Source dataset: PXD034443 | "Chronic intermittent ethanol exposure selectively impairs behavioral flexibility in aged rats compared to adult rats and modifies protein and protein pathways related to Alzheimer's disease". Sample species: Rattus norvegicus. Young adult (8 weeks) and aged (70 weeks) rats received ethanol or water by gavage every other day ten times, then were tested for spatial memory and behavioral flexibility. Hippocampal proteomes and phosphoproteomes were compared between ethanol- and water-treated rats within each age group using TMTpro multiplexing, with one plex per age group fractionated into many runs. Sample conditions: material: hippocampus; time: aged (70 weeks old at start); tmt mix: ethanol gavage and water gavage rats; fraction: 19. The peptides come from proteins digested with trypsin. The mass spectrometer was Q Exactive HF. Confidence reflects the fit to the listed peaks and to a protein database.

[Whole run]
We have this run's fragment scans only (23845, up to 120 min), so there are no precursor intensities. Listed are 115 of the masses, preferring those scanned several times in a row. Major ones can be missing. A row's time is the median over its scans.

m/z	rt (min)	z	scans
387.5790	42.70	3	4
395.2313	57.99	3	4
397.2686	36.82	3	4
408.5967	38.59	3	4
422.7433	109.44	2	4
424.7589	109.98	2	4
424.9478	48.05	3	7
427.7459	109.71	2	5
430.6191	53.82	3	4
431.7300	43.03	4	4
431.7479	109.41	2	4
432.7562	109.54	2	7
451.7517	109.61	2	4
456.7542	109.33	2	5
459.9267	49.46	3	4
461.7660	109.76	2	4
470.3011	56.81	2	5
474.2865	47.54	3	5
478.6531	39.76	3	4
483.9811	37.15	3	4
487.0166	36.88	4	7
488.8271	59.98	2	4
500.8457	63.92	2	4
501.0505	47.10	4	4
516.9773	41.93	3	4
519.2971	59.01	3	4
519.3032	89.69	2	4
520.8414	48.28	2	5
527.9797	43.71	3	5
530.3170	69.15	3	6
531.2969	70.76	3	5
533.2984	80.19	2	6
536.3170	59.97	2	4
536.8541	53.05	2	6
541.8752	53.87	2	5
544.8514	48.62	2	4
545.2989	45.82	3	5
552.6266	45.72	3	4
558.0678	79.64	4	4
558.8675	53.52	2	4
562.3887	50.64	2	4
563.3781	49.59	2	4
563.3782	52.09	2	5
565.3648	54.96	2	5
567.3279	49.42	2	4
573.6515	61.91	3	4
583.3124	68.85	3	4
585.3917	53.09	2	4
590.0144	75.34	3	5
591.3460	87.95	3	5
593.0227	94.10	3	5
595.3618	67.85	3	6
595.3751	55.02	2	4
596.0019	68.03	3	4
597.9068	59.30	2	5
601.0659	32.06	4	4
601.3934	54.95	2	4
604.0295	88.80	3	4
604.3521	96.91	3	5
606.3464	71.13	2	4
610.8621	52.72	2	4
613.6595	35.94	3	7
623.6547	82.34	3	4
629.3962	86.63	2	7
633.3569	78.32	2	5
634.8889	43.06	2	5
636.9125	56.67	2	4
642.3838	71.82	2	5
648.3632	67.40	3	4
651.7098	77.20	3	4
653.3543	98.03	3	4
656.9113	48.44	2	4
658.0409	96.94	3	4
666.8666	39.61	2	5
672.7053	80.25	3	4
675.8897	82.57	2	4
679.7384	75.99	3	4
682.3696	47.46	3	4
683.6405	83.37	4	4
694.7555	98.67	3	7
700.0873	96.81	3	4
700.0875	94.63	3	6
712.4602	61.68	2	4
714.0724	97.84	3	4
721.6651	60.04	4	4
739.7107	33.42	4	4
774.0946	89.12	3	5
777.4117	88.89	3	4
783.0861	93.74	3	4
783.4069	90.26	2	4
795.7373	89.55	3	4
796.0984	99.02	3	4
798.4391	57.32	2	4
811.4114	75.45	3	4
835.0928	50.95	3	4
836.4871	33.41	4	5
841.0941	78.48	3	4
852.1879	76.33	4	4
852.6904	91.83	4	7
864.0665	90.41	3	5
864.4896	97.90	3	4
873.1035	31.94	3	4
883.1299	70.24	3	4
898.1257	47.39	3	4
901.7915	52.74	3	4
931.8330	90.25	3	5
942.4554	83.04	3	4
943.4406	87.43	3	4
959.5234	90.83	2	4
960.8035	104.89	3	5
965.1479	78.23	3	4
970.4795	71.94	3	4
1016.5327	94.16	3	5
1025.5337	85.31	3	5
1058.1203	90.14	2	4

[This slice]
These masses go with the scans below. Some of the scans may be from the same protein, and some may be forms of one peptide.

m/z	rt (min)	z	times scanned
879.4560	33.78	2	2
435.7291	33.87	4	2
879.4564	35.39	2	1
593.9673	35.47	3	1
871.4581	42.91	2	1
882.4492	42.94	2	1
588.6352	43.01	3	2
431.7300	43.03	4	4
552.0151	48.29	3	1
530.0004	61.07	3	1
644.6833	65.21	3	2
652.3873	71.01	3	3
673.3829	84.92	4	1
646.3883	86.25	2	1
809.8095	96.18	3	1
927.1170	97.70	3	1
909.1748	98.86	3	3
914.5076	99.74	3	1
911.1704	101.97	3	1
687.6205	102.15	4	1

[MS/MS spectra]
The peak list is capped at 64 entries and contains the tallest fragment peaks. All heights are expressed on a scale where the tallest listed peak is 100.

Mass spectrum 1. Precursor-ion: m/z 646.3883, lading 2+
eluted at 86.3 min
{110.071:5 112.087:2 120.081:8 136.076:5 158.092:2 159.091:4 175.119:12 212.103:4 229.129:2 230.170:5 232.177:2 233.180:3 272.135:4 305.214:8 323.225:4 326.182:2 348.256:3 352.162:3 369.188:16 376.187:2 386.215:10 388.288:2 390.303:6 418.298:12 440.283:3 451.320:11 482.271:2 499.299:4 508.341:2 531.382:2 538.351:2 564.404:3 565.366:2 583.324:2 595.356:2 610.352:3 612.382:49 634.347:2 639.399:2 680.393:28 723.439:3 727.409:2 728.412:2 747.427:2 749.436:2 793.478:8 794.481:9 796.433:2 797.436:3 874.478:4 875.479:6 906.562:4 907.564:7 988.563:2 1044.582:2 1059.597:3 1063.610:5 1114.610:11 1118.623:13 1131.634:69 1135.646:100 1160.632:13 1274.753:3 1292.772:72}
ID: (tmtpro)-IFDLLPNR
Confidence: secure
From: Focadhesin (Focad, F1LU27)
Explained peaks:
- imm(R-NH3), 112.087
- imm(F), 120.081
- y1-NH3, 158.092
- y1, 175.119
- y2-NH3, 272.135
- tag ion, 305.214
- y3-NH3, 369.188
- int(FDL), 376.187
- y3, 386.215
- a1, 390.303
- b1, 418.298
- y4-NH3, 482.271
- y4, 499.299
- b2, 565.366
- y5-NH3, 595.356
- y5, 612.382
- b3, 680.393
- y6, 727.409
- b4, 793.478
- y7, 874.478
- b5, 906.562

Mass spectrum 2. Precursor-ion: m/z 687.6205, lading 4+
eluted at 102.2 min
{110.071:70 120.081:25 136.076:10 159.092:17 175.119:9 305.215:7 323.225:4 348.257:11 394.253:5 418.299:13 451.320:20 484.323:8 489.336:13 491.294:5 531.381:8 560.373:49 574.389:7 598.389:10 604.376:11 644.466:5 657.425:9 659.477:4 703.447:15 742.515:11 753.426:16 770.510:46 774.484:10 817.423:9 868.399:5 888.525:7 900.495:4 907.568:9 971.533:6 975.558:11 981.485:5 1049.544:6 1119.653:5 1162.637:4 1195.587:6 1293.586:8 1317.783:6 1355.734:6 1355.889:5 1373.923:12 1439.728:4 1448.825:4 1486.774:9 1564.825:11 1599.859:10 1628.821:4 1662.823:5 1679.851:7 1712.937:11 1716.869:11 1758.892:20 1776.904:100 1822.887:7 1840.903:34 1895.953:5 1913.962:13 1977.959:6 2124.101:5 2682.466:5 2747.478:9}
ID: unidentified

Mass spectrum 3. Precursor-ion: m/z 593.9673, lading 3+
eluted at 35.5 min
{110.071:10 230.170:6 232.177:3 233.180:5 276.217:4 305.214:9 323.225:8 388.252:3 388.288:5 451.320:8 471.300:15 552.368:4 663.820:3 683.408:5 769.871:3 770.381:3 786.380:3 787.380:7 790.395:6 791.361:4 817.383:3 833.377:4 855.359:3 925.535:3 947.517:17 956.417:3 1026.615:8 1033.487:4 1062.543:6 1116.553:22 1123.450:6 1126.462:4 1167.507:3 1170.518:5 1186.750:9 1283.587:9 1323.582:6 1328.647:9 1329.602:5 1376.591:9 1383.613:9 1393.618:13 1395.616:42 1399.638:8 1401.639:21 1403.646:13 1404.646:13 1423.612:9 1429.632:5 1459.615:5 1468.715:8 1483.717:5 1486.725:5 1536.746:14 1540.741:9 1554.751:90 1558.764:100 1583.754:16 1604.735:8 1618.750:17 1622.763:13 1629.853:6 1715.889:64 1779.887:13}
ID: (tmtpro)-M(ox)HEDIEMTK(tmtpro) plus a sodium ion in place of a proton (+21.982 Da), site not determined
Confidence: uncertain
From: Excitatory amino acid transporter 2 (Slc1a2, P31596), if the peptide is right
Explained peaks:
- imm(H), 110.071
- tag ion, 305.214
- y1, 451.320
- y2, 552.368
- y3, 683.408
- b4, 833.377
- y5, 947.517
- b6-CH4SO, 1033.487
- y6, 1062.543
- y8, 1328.647
- parent, 1779.887

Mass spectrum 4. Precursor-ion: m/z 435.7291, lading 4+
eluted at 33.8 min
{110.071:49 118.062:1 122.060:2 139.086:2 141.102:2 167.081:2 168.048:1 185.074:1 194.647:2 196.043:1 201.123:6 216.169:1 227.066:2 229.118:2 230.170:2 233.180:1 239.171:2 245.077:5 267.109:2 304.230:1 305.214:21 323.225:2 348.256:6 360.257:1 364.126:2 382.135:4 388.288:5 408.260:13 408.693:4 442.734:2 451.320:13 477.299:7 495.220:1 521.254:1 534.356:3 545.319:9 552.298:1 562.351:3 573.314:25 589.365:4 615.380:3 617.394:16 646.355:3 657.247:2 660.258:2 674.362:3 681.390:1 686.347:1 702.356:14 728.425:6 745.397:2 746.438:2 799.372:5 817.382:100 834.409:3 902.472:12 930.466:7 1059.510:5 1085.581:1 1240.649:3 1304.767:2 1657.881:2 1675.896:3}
ID: (tmtpro)-MHEDIEM(ox)T(-h2o)K(tmtpro)
Confidence: probable
From: Excitatory amino acid transporter 2 (Slc1a2, P31596)
Explained peaks:
- imm(H), 110.071
- int(DI-CO), 201.123
- int(ED-H2O), 227.066
- int(DI), 229.118
- int(ED), 245.077
- int(HE), 267.109
- tag ion, 305.214
- int(HED-H2O), 364.126
- int(HED), 382.135
- a1, 408.260
- y1, 451.320
- int(HEDI), 495.220
- b6-H2O^2+, 521.254
- y2, 534.356
- a2, 545.319
- b2, 573.314
- y3-CH4SO, 617.394
- a3, 674.362
- y3, 681.390
- b3, 702.356
- y4-CH4SO, 746.438
- b4-H2O, 799.372
- b4, 817.382
- a5, 902.472
- b5, 930.466
- b6, 1059.510
- y8-CH4SO, 1240.649

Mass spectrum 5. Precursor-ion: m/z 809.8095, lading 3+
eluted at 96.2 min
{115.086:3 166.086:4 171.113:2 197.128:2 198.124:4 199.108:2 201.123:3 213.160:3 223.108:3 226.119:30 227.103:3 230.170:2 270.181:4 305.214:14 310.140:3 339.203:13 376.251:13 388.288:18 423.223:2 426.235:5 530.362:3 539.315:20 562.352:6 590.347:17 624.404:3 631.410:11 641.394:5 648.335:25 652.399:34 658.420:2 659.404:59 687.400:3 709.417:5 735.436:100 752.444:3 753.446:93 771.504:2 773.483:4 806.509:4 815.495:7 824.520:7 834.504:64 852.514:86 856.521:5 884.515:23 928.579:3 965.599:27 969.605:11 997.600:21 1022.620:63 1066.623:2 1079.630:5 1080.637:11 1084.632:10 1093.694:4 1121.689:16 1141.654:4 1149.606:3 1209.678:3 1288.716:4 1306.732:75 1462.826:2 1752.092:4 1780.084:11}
ID: (tmtpro)-AYLTVLGVPEK(tmtpro)PQISGF
Confidence: secure
From: Cell adhesion molecule 2 (Cadm2, Q1WIM2)
Explained peaks:
- y1, 166.086
- int(LG), 171.113
- int(VP), 197.128
- int(PQ-CO), 198.124
- int(PE-CO), 199.108
- int(TV), 201.123
- int(VL), 213.160
- y2, 223.108
- int(PQ), 226.119
- int(PE), 227.103
- int(VLG), 270.181
- tag ion, 305.214
- y3, 310.140
- int(PQI), 339.203
- b1, 376.251
- y4, 423.223
- int(PQIS), 426.235
- int(K(tmtpro)P), 530.362
- b2, 539.315
- int(EK(tmtpro)), 562.352
- a3, 624.404
- int(PEK(tmtpro)-H2O), 641.394
- y6, 648.335
- b3, 652.399
- int(K(tmtpro)PQ), 658.420
- int(PEK(tmtpro)), 659.404
- b4-H2O, 735.436
- b4, 753.446
- int(K(tmtpro)PQI), 771.504
- a5, 824.520
- b5-H2O, 834.504
- b5, 852.514
- int(PEK(tmtpro)PQ), 884.515
- b6, 965.599
- int(PEK(tmtpro)PQI), 997.600
- b7, 1022.620
- y7, 1080.637
- a8, 1093.694
- b8, 1121.689
- y8, 1209.678
- y9-H2O, 1288.716
- y9, 1306.732
- y11, 1462.826
- a11, 1752.092
- b11, 1780.084

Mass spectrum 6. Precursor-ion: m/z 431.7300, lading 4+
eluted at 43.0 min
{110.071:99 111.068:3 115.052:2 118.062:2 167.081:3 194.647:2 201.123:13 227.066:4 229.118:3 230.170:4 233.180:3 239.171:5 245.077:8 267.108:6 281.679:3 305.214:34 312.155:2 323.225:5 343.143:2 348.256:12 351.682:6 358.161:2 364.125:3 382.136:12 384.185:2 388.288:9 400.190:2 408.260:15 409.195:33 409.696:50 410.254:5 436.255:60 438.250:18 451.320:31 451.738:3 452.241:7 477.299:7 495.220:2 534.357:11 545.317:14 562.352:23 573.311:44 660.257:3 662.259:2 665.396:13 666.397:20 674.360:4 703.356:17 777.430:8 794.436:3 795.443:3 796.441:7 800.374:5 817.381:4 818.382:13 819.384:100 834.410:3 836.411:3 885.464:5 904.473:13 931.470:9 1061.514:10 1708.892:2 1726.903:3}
Compared with scan 4, the neutral mass is about 16.00 Da lighter. Recurring here: that scan's b2, b4, y1 and y2. Shifted by that mass: that scan's y3 to 665.396.
ID: (tmtpro)-MHEDIEMT(-h2o)K(tmtpro)
Confidence: probable
From: Excitatory amino acid transporter 2 (Slc1a2, P31596)
Explained peaks:
- imm(H), 110.071
- int(DI-CO), 201.123
- int(ED-H2O), 227.066
- int(DI), 229.118
- int(ED), 245.077
- int(HE), 267.108
- tag ion, 305.214
- b3^2+, 351.682
- int(EDI), 358.161
- int(HED-H2O), 364.125
- int(HED), 382.136
- b4-H2O^2+, 400.190
- a1, 408.260
- b4^2+, 409.195
- b1, 436.255
- y1, 451.320
- int(HEDI), 495.220
- y2, 534.357
- a2, 545.317
- b2, 573.311
- y3, 665.396
- a3, 674.360
- y4, 794.436
- b4, 817.381

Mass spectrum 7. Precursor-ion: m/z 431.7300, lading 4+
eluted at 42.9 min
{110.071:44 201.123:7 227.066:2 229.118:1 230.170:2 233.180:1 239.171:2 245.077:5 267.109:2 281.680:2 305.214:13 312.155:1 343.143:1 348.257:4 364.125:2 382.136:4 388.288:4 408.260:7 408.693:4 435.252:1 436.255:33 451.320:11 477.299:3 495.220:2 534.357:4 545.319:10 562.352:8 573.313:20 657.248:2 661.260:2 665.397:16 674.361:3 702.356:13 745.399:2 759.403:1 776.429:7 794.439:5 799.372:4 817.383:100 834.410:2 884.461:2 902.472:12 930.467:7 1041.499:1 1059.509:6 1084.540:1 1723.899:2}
The same precursor as scan 6 and at about the same time. The peaks in common include that scan's b1, b2, b4, y1, y2, y3 and y4.
ID: (tmtpro)-MHEDIEMT(-h2o)K(tmtpro)
Confidence: probable
From: Excitatory amino acid transporter 2 (Slc1a2, P31596)
Explained peaks:
- imm(H), 110.071
- int(DI-CO), 201.123
- int(ED-H2O), 227.066
- int(DI), 229.118
- int(ED), 245.077
- int(HE), 267.109
- tag ion, 305.214
- int(HED-H2O), 364.125
- int(HED), 382.136
- a1, 408.260
- b1, 436.255
- y1, 451.320
- int(HEDI), 495.220
- y2, 534.357
- a2, 545.319
- b2, 573.313
- y3, 665.397
- a3, 674.361
- b3, 702.356
- y4-H2O, 776.429
- y4, 794.439
- b4-H2O, 799.372
- b4, 817.383
- a5, 902.472
- b5, 930.467
- b6-H2O, 1041.499
- b6, 1059.509
- parent, 1723.899

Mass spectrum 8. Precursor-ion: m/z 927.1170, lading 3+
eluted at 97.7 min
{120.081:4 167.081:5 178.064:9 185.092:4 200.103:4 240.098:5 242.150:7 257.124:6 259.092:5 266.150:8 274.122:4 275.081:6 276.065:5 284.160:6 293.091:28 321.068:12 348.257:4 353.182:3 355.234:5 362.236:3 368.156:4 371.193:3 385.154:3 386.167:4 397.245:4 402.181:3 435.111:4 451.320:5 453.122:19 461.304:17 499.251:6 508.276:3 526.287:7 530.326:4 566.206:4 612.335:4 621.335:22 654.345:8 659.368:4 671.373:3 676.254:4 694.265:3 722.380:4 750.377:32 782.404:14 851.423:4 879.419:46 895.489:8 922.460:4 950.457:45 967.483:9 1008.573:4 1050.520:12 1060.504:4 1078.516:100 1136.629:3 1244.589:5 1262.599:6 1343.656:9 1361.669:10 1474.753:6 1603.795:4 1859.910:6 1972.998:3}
ID: (tmtpro)-GVC(cam)EEAQPSVLEQQILQLC(cam)C(cam)N
Confidence: secure
From: Focadhesin (Focad, F1LU27)
Explained peaks:
- int(PS-H2O), 167.081
- int(PS), 185.092
- int(AQ), 200.103
- int(QI), 242.150
- int(QQ), 257.124
- int(EE), 259.092
- int(PSV-H2O), 266.150
- int(LC(cam)), 274.122
- y2-H2O, 275.081
- y2-NH3, 276.065
- int(PSV), 284.160
- y2, 293.091
- int(C(cam)C(cam)), 321.068
- int(LEQ-H2O), 353.182
- int(QIL), 355.234
- b1, 362.236
- int(EQQ-H2O), 368.156
- int(LEQ), 371.193
- int(EQQ), 386.167
- int(PSVL), 397.245
- int(QLC(cam)), 402.181
- y3-H2O, 435.111
- y3, 453.122
- b2, 461.304
- int(LEQQ), 499.251
- int(PSVLE), 526.287
- y4, 566.206
- b3, 621.335
- int(PSVLEQ), 654.345
- y5, 694.265
- a4, 722.380
- b4, 750.377
- a5, 851.423
- b5, 879.419
- a6, 922.460
- b6, 950.457
- a7, 1050.520
- b7-H2O, 1060.504
- b7, 1078.516
- b9-H2O, 1244.589
- b9, 1262.599
- b10-H2O, 1343.656
- b10, 1361.669
- b11, 1474.753
- b12, 1603.795
- b14, 1859.910
- b15, 1972.998

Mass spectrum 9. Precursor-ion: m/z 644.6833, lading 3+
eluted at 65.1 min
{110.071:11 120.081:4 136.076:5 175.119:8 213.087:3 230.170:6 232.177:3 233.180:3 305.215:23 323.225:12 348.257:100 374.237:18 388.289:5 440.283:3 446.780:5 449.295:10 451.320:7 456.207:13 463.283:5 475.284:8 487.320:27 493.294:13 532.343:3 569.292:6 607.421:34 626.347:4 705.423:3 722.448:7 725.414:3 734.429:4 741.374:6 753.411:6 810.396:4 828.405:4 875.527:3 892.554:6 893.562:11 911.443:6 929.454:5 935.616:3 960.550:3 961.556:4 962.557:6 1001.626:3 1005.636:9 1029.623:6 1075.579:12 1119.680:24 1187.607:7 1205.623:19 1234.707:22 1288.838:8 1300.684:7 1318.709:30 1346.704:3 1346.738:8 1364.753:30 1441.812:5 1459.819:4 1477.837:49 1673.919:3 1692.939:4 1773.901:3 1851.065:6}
ID: (tmtpro)-C(triox)LEDNLGIDK(tmtpro)R
Confidence: probable
From: Excitatory amino acid transporter 2 (Slc1a2, P31596)
Explained peaks:
- y1, 175.119
- tag ion, 305.215
- y5^2+, 446.780
- b1, 456.207
- b2, 569.292
- y2, 607.421
- y3-NH3, 705.423
- y3, 722.448
- y5-NH3, 875.527
- y5, 892.554
- y6, 1005.636
- y7, 1119.680
- y8, 1234.707
- y10-NH3, 1459.819

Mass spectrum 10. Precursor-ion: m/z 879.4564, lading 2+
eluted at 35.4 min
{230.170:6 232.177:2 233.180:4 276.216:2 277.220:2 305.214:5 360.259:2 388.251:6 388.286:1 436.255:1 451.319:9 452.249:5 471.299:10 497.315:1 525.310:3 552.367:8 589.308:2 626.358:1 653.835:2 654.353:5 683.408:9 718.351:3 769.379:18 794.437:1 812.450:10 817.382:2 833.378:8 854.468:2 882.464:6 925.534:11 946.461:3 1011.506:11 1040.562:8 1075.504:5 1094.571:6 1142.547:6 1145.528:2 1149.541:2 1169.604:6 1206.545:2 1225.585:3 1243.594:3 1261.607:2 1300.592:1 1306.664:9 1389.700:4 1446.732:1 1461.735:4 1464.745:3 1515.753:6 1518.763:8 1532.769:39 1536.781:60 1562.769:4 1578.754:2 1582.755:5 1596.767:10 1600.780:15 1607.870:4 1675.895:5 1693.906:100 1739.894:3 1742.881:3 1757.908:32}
ID: (tmtpro)-M(ox)HEDIEMTK(tmtpro)
Confidence: secure
From: Excitatory amino acid transporter 2 (Slc1a2, P31596)
Explained peaks:
- tag ion, 305.214
- y1, 451.319
- b1, 452.249
- b2-CH4SO, 525.310
- y2, 552.367
- b2, 589.308
- y8^2+, 653.835
- b3-CH4SO, 654.353
- y3, 683.408
- b3, 718.351
- b4-CH4SO, 769.379
- y4-H2O, 794.437
- y4, 812.450
- b4, 833.378
- b5-CH4SO, 882.464
- y5, 925.534
- b5, 946.461
- b6-CH4SO, 1011.506
- y6, 1040.562
- b6, 1075.504
- b7-CH4SO, 1142.547
- y7, 1169.604
- b7, 1206.545
- b8-CH4SO, 1243.594
- y8, 1306.664
- parent, 1757.908

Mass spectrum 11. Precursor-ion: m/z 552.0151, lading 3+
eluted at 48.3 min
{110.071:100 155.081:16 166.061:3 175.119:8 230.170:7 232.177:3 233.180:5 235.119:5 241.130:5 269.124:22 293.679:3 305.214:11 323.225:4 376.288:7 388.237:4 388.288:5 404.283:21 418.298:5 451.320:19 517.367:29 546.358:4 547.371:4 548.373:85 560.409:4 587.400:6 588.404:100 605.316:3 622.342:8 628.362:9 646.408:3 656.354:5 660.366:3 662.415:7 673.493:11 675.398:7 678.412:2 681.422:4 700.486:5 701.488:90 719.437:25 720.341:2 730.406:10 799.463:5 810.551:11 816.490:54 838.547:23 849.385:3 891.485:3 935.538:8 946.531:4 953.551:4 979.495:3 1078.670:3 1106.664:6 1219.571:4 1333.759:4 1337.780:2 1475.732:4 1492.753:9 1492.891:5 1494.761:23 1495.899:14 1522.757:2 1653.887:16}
ID: (tmtpro)-VLAIHPGNPK(tmtpro)
Confidence: secure
From: Excitatory amino acid transporter 2 (Slc1a2, P31596)
Explained peaks:
- imm(H), 110.071
- int(PG), 155.081
- int(HP), 235.119
- int(PGN), 269.124
- tag ion, 305.214
- a1, 376.288
- b1, 404.283
- y1, 451.320
- b2, 517.367
- y2, 548.373
- a3, 560.409
- b3, 588.404
- y3, 662.415
- a4, 673.493
- b4, 701.488
- y4, 719.437
- y5-NH3, 799.463
- a5, 810.551
- y5, 816.490
- b5, 838.547
- y6, 953.551
- a8, 1078.670
- b8, 1106.664

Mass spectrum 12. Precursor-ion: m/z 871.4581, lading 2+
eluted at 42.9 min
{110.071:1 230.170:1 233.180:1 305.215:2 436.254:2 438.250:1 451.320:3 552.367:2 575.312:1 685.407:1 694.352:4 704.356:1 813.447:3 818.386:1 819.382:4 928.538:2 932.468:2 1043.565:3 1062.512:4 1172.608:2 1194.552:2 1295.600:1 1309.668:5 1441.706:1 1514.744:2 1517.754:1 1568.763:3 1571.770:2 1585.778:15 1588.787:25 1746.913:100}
Relative to scan 10, this peptide measures about 16.00 Da lighter. The peaks in common include that scan's y1 and y2. Shifted by that mass: that scan's b1 to 436.254.
ID: (tmtpro)-MHEDIEMTK(tmtpro)
Confidence: probable
From: Excitatory amino acid transporter 2 (Slc1a2, P31596)
Explained peaks:
- imm(H), 110.071
- tag ion, 305.215
- b1, 436.254
- y1, 451.320
- y2, 552.367

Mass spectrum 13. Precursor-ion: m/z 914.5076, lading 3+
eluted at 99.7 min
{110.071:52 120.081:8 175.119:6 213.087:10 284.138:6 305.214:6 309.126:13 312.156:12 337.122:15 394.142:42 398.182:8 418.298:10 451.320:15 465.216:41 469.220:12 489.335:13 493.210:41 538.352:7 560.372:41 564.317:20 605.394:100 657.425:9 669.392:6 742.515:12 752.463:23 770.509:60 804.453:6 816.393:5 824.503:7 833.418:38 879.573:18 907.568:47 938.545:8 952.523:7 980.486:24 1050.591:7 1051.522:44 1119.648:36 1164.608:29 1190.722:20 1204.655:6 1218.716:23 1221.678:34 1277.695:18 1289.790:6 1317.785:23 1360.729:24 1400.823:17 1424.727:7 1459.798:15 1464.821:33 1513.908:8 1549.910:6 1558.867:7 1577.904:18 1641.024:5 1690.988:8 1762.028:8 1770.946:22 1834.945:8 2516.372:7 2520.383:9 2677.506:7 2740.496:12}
ID: (tmtpro)-LAAPIHPDVVM(ox)LIAFPGDILM(diox)R
Confidence: probable
From: Excitatory amino acid transporter 2 (Slc1a2, P31596)
Explained peaks:
- imm(H), 110.071
- imm(F), 120.081
- y1, 175.119
- int(PD), 213.087
- tag ion, 305.214
- int(PDV), 312.156
- b1, 418.298
- b2, 489.335
- b3, 560.372
- y4, 564.317
- b4, 657.425
- a5, 742.515
- b5, 770.509
- y7-NH3, 816.393
- y7, 833.418
- a6, 879.573
- b6, 907.568
- y8, 980.486
- y9, 1051.522
- b8, 1119.648
- y10, 1164.608
- a9, 1190.722
- b9, 1218.716
- y11, 1277.695
- a10, 1289.790
- b10, 1317.785
- y12-CH4SO, 1360.729
- b11-CH4SO, 1400.823
- y12, 1424.727
- y13-CH4SO, 1459.798
- b11, 1464.821
- b12-CH4SO, 1513.908
- a12, 1549.910
- y14-CH4SO, 1558.867
- b12, 1577.904
- b13, 1690.988
- b14, 1762.028
- y16-CH4SO, 1770.946
- y16, 1834.945

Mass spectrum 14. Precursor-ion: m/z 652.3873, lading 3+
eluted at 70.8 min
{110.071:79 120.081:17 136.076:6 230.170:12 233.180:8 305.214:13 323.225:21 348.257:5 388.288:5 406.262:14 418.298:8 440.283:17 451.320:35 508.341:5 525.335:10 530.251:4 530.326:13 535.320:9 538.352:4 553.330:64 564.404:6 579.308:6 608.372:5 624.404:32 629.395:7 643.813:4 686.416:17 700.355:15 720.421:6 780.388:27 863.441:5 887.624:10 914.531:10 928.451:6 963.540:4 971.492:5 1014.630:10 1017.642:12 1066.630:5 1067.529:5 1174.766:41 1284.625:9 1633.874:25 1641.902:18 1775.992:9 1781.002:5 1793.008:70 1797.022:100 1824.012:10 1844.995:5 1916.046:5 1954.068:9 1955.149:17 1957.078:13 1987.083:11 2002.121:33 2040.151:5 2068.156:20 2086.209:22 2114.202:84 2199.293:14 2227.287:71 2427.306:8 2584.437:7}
ID: (tmtpro)-LSC(cam)DMRPLILK(tmtpro) with an M+1 precursor
Confidence: favoured
From: Focadhesin (Focad, F1LU27), if the peptide is right
Explained peaks:
- tag ion, 305.214
- b1, 418.298
- y1, 451.320
- y2, 564.404
- b4, 780.388
- y5, 887.624
- b6, 1067.529
- y7, 1174.766

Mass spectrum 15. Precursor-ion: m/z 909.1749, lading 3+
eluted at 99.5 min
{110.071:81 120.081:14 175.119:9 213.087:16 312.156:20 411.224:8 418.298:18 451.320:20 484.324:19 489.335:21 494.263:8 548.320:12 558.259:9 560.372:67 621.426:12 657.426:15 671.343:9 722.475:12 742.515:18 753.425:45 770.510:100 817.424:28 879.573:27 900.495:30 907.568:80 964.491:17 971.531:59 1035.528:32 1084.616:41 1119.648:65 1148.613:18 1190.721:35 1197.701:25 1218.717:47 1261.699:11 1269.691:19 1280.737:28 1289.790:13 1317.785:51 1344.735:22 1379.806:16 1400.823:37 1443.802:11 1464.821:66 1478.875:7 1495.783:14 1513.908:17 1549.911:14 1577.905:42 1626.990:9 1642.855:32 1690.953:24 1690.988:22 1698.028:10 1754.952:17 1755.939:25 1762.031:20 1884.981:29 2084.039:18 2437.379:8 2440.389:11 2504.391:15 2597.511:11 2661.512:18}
Compared with scan 13, this peptide measures about 16.00 Da lighter. Shared peaks include scan 13's b8, b9, b10, b11, b12, b13, b14 and y1. Shifted by that mass: that scan's y4 to 548.320, y7 to 817.424, y8 to 964.491, y9 to 1035.528, y10 to 1148.613.
ID: (tmtpro)-LAAPIHPDVVM(ox)LIAFPGDILM(ox)R
Confidence: secure
From: Excitatory amino acid transporter 2 (Slc1a2, P31596)
Explained peaks:
- imm(H), 110.071
- imm(F), 120.081
- y1, 175.119
- int(PD), 213.087
- int(PDV), 312.156
- int(PDVV), 411.224
- b1, 418.298
- y4-CH4SO, 484.324
- b2, 489.335
- y4, 548.320
- int(PDVVM(ox)), 558.259
- b3, 560.372
- b4, 657.426
- int(PDVVM(ox)L), 671.343
- a5, 742.515
- y7-CH4SO, 753.425
- b5, 770.510
- y7, 817.424
- a6, 879.573
- y8-CH4SO, 900.495
- b6, 907.568
- y8, 964.491
- y9-CH4SO, 971.531
- y9, 1035.528
- y10-CH4SO, 1084.616
- b8, 1119.648
- y10, 1148.613
- a9, 1190.721
- y11-CH4SO, 1197.701
- b9, 1218.717
- y11, 1261.699
- a10, 1289.790
- b10, 1317.785
- y12-CH4SO, 1344.735
- b11-CH4SO, 1400.823
- y13-CH4SO, 1443.802
- b11, 1464.821
- b12-CH4SO, 1513.908
- a12, 1549.911
- b12, 1577.905
- b13-CH4SO, 1626.990
- b13, 1690.988
- b14-CH4SO, 1698.028
- y16-CH4SO, 1754.952
- b14, 1762.031

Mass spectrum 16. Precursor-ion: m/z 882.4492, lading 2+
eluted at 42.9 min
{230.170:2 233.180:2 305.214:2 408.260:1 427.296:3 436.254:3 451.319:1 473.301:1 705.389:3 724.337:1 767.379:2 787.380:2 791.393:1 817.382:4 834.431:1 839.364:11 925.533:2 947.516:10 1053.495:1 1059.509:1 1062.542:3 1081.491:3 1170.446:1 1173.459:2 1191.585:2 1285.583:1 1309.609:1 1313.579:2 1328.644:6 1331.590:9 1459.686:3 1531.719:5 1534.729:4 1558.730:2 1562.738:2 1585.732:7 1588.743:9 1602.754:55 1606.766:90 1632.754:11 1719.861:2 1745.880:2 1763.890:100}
ID: (tmtpro)-MHEDIEMTK(tmtpro) and a sodium ion in place of a proton (+21.982 Da), position not fixed by the fragments
Confidence: uncertain
From: Excitatory amino acid transporter 2 (Slc1a2, P31596), if the peptide is right
Explained peaks:
- tag ion, 305.214
- a1, 408.260
- b1, 436.254
- y1, 451.319
- b4, 817.382
- y4, 834.431
- y5, 947.516
- a6, 1053.495
- y6, 1062.542
- b6, 1081.491
- y7, 1191.585
- a8, 1285.583
- b8, 1313.579
- y8, 1328.644
- parent, 1763.890

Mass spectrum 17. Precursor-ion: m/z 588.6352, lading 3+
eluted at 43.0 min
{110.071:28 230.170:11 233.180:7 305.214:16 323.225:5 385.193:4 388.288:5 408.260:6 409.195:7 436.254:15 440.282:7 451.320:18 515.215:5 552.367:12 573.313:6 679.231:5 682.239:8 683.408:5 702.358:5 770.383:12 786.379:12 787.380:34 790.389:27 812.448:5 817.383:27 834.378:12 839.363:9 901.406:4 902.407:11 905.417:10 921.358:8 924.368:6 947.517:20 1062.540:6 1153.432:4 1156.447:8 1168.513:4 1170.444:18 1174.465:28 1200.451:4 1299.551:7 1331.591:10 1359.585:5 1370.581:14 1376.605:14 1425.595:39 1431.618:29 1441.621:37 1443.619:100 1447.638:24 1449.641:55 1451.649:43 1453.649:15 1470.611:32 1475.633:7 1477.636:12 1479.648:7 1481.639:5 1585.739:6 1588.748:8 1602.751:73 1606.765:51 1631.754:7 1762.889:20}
ID: (tmtpro)-MHEDIEMTK(tmtpro) plus a sodium ion in place of a proton (+21.982 Da), site not determined
Confidence: uncertain
From: Excitatory amino acid transporter 2 (Slc1a2, P31596), if the peptide is right
Explained peaks:
- imm(H), 110.071
- tag ion, 305.214
- a1, 408.260
- b4^2+, 409.195
- b1, 436.254
- y1, 451.320
- y2, 552.367
- b2, 573.313
- y3, 683.408
- b3, 702.358
- b4, 817.383
- y5, 947.517
- y6, 1062.540

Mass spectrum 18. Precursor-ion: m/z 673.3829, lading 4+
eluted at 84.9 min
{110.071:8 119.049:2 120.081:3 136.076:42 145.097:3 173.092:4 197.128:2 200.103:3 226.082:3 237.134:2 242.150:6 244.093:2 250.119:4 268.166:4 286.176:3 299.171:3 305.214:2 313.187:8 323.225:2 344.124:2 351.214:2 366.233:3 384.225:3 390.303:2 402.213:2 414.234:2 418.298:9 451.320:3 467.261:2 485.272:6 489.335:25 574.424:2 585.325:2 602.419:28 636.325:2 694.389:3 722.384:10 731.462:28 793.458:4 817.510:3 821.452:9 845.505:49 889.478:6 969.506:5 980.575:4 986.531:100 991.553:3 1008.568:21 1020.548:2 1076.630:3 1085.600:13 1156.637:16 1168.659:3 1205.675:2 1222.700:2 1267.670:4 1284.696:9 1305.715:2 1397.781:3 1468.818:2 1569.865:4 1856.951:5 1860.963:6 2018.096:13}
ID: (tmtpro)-LALENYITALQAVPPRPHHVF
Confidence: secure
From: Amyloid-beta precursor protein (App, P08592)
Explained peaks:
- imm(H), 110.071
- imm(F), 120.081
- imm(Y), 136.076
- int(TA-CO), 145.097
- int(TA), 173.092
- int(VP), 197.128
- int(QA), 200.103
- int(EN-H2O), 226.082
- int(HV), 237.134
- int(LQ), 242.150
- int(EN), 244.093
- int(AVP), 268.166
- int(ITA), 286.176
- int(QAV), 299.171
- tag ion, 305.214
- int(ALQ), 313.187
- int(PPR), 351.214
- int(ALQA), 384.225
- a1, 390.303
- y3, 402.213
- int(TALQ), 414.234
- b1, 418.298
- b2, 489.335
- a3, 574.424
- int(PPRPH), 585.325
- b3, 602.419
- y5, 636.325
- int(PPRPHH), 722.384
- b4, 731.462
- a5, 817.510
- b5, 845.505
- y7, 889.478
- y8-NH3, 969.506
- a6, 980.575
- y8, 986.531
- b6, 1008.568
- b17^2+, 1076.630
- y9, 1085.600
- y10, 1156.637
- b8-NH3, 1205.675
- b8, 1222.700
- y11-NH3, 1267.670
- y11, 1284.696
- y12, 1397.781
- y13, 1468.818
- y14, 1569.865

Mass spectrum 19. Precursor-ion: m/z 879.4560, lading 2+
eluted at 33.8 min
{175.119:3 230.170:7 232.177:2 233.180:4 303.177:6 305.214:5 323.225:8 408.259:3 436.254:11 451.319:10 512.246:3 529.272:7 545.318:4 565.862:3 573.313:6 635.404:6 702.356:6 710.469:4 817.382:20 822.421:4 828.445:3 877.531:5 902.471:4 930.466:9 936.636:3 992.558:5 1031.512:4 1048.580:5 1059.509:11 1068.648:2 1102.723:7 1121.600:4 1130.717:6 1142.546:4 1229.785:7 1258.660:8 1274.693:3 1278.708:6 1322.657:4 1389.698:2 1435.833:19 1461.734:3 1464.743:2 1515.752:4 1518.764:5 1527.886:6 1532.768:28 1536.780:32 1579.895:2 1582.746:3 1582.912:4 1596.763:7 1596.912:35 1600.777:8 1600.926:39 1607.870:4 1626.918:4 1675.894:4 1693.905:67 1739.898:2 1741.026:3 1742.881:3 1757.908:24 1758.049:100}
Compared with scan 4, this peptide measures about 18.01 Da heavier. The peaks in common include scan 4's b2, b3, b4, b5, b6 and y1.
ID: (tmtpro)-MHEDIEM(ox)TK(tmtpro)
Confidence: probable
From: Excitatory amino acid transporter 2 (Slc1a2, P31596)
Explained peaks:
- tag ion, 305.214
- a1, 408.259
- b1, 436.254
- y1, 451.319
- a2, 545.318
- b2, 573.313
- y3-CH4SO, 635.404
- b3, 702.356
- b4, 817.382
- y4, 828.445
- y5-CH4SO, 877.531
- a5, 902.471
- b5, 930.466
- y6-CH4SO, 992.558
- a6, 1031.512
- b6, 1059.509
- y7-CH4SO, 1121.600
- b7-CH4SO, 1142.546
- y8-CH4SO, 1258.660
- y8, 1322.657
- parent, 1757.908

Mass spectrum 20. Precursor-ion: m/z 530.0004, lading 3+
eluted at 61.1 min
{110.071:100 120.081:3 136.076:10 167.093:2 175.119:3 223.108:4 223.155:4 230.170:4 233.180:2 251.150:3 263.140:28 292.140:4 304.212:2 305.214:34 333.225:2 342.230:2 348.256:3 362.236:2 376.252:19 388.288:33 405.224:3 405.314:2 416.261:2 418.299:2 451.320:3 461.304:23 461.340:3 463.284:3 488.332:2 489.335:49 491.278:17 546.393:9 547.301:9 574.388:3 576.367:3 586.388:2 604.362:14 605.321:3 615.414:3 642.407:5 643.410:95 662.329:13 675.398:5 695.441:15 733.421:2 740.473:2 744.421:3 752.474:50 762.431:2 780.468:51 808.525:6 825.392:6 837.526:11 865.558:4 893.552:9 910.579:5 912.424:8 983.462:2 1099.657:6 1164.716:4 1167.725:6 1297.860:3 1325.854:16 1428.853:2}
ID: (tmtpro)-ALPGHLK(tmtpro)PF
Confidence: secure
From: Glutathione S-transferase P (Gstp1, P04906)
Explained peaks:
- imm(H), 110.071
- imm(F), 120.081
- int(HL-CO), 223.155
- int(HL), 251.150
- y2, 263.140
- int(PGH), 292.140
- tag ion, 305.214
- a1, 348.256
- b1, 376.252
- int(LPGH), 405.224
- a2, 461.340
- b2, 489.335
- int(LK(tmtpro)), 546.393
- b3, 586.388
- a4, 615.414
- b4, 643.410
- y3, 695.441
- int(GHLK(tmtpro)), 740.473
- a5, 752.474
- b5, 780.468
- y4, 808.525
- int(PGHLK(tmtpro)), 837.526
- a6, 865.558
- b6, 893.552
- y7, 1099.657
- a7, 1297.860
- b7, 1325.854

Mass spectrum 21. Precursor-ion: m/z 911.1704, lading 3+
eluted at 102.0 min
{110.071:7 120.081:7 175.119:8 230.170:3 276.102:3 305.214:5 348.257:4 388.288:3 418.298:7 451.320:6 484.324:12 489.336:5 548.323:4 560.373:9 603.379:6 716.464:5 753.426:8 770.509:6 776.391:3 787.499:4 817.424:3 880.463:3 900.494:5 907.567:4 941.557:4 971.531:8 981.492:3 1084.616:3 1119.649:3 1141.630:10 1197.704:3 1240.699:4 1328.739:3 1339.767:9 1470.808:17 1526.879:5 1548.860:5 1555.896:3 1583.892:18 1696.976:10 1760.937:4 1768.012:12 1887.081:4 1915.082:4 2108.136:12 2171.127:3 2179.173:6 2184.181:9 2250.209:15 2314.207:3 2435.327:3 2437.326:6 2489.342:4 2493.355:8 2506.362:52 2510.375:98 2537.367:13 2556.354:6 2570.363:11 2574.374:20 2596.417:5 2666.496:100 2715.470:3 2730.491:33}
Compared with scan 15, this peptide measures about 5.99 Da heavier. Shared peaks include that scan's b1, b2, b3, b5, b6, y1, y4 and y7. Moved by the same mass: scan 15's b11 to 1470.808, b12 to 1583.892, b13 to 1696.976, b14 to 1768.012.
ID: (tmtpro)-LAAPIHPDVVMLIAFPGDILM(ox)R + a sodium ion in place of a proton (+21.982 Da) (site open)
Confidence: probable
From: Excitatory amino acid transporter 2 (Slc1a2, P31596)
Explained peaks:
- imm(H), 110.071
- imm(F), 120.081
- y1, 175.119
- tag ion, 305.214
- b1, 418.298
- y4-CH4SO, 484.324
- b2, 489.336
- y4, 548.323
- b3, 560.373
- y7-CH4SO, 753.426
- b5, 770.509
- y7, 817.424
- y8-CH4SO, 900.494
- b6, 907.567
- y9-CH4SO, 971.531
- y10-CH4SO, 1084.616
- b8, 1141.630
- y11-CH4SO, 1197.704
- b9, 1240.699
- y12-CH4SO, 1328.739
- b10, 1339.767
- b11, 1470.808
- y14-CH4SO, 1526.879
- a12, 1555.896
- b12, 1583.892
- b13, 1696.976
- y16-CH4SO, 1760.937
- b14, 1768.012
- a15, 1887.081
- b15, 1915.082
- y19-CH4SO, 2108.136
- y20-CH4SO, 2179.173
- b18, 2184.181
- y21-CH4SO, 2250.209
- y21, 2314.207

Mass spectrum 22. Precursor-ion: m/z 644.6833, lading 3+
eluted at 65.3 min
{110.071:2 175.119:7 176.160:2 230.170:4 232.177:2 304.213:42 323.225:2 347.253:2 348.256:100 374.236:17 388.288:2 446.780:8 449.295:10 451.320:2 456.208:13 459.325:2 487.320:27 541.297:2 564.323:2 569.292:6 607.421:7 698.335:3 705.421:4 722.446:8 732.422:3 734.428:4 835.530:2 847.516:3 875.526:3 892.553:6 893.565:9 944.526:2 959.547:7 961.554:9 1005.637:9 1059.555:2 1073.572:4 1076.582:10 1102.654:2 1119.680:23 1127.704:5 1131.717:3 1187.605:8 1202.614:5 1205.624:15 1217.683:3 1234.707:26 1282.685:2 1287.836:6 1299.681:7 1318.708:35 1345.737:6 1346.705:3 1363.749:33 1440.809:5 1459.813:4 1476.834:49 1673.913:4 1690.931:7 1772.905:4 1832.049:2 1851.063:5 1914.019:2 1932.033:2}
Same precursor as scan 9 and at about the same time. Recurring here: that scan's y1, y2, y3, y5, y5^2+, y6, y7 and y8.
ID: (tmtpro)-C(triox)LEDNLGIDK(tmtpro)R
Confidence: probable
From: Excitatory amino acid transporter 2 (Slc1a2, P31596)
Explained peaks:
- y1, 175.119
- y2^2+, 304.213
- y5^2+, 446.780
- b1, 456.208
- a2, 541.297
- b2, 569.292
- y2, 607.421
- b3, 698.335
- y3-NH3, 705.421
- y3, 722.446
- y4, 835.530
- y5-NH3, 875.526
- y5, 892.553
- y6, 1005.637
- y7-NH3, 1102.654
- y7, 1119.680
- y8-NH3, 1217.683
- y8, 1234.707
- y9-H2O, 1345.737
- y9, 1363.749
- y10-NH3, 1459.813
- y10, 1476.834
- parent, 1932.033

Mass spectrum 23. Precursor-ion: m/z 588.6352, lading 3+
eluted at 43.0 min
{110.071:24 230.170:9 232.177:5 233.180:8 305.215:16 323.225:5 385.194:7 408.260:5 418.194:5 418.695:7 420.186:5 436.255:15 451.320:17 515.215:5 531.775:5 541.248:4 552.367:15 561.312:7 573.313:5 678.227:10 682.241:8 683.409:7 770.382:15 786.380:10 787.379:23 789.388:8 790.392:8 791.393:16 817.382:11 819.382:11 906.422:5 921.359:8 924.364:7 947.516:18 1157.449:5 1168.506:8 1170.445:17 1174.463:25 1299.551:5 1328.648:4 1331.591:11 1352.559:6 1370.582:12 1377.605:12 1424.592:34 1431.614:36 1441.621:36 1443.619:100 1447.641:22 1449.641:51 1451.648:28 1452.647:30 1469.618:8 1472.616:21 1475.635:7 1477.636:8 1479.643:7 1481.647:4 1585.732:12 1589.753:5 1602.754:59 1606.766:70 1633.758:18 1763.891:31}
ID: (tmtpro)-MHEDIEMTK(tmtpro) with a sodium ion in place of a proton (+21.982 Da) (unlocalised)
Confidence: uncertain
From: Excitatory amino acid transporter 2 (Slc1a2, P31596), if the peptide is right
Explained peaks:
- imm(H), 110.071
- tag ion, 305.215
- a1, 408.260
- b1, 436.255
- y1, 451.320
- y6^2+, 531.775
- b6^2+, 541.248
- y2, 552.367
- b2, 573.313
- y3, 683.409
- a4, 789.388
- b4, 817.382
- y5, 947.516
- y8, 1328.648
- parent, 1763.891

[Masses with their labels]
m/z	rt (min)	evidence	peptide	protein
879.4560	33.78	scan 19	(tmtpro)-MHEDIEM(ox)TK(tmtpro)	Slc1a2
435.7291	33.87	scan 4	(tmtpro)-MHEDIEM(ox)T(-h2o)K(tmtpro)	Slc1a2
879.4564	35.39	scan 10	(tmtpro)-M(ox)HEDIEMTK(tmtpro)	Slc1a2
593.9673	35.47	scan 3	(tmtpro)-M(ox)HEDIEMTK(tmtpro) with a sodium ion in place of a proton (+21.982 Da) (unlocalised) (only a guess)	Slc1a2, if the peptide is right
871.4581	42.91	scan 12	(tmtpro)-MHEDIEMTK(tmtpro)	Slc1a2
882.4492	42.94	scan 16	(tmtpro)-MHEDIEMTK(tmtpro), carrying a sodium ion in place of a proton (+21.982 Da) at an undetermined site (only a guess)	Slc1a2, if the peptide is right
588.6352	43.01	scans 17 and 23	(tmtpro)-MHEDIEMTK(tmtpro) + a sodium ion in place of a proton (+21.982 Da) (site open) (only a guess)	Slc1a2, if the peptide is right
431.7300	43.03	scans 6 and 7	(tmtpro)-MHEDIEMT(-h2o)K(tmtpro)	Slc1a2
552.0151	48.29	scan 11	(tmtpro)-VLAIHPGNPK(tmtpro)	Slc1a2
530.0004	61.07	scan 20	(tmtpro)-ALPGHLK(tmtpro)PF	Gstp1
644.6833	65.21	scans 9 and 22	(tmtpro)-C(triox)LEDNLGIDK(tmtpro)R	Slc1a2
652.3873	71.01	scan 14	(tmtpro)-LSC(cam)DMRPLILK(tmtpro) with an M+1 precursor (uncertain)	Focad, if the peptide is right
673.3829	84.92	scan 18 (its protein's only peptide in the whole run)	(tmtpro)-LALENYITALQAVPPRPHHVF	App (rests on one peptide)
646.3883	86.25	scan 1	(tmtpro)-IFDLLPNR	Focad
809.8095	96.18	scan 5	(tmtpro)-AYLTVLGVPEK(tmtpro)PQISGF	Cadm2
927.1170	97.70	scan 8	(tmtpro)-GVC(cam)EEAQPSVLEQQILQLC(cam)C(cam)N	Focad
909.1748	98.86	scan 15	(tmtpro)-LAAPIHPDVVM(ox)LIAFPGDILM(ox)R	Slc1a2
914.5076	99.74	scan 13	(tmtpro)-LAAPIHPDVVM(ox)LIAFPGDILM(diox)R	Slc1a2
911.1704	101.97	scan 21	(tmtpro)-LAAPIHPDVVMLIAFPGDILM(ox)R and a sodium ion in place of a proton (+21.982 Da), position not fixed by the fragments	Slc1a2
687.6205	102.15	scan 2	not assigned	-

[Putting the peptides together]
- Scans 1 and 8: 2 peptides of Focadhesin (Focad, F1LU27). These scans cover residues 207-227 and 1534-1541 of its 1798 residues. Scan 14 may belong here too.
- Scans 4, 6, 7, 9, 10, 11, 12, 13, 15, 19, 21 and 22: 4 peptides of Excitatory amino acid transporter 2 (Slc1a2, P31596). These scans cover residues 66-87, 139-148, 373-383 and 509-517 of its 573 residues. Scans 3, 16, 17 and 23 may belong here too.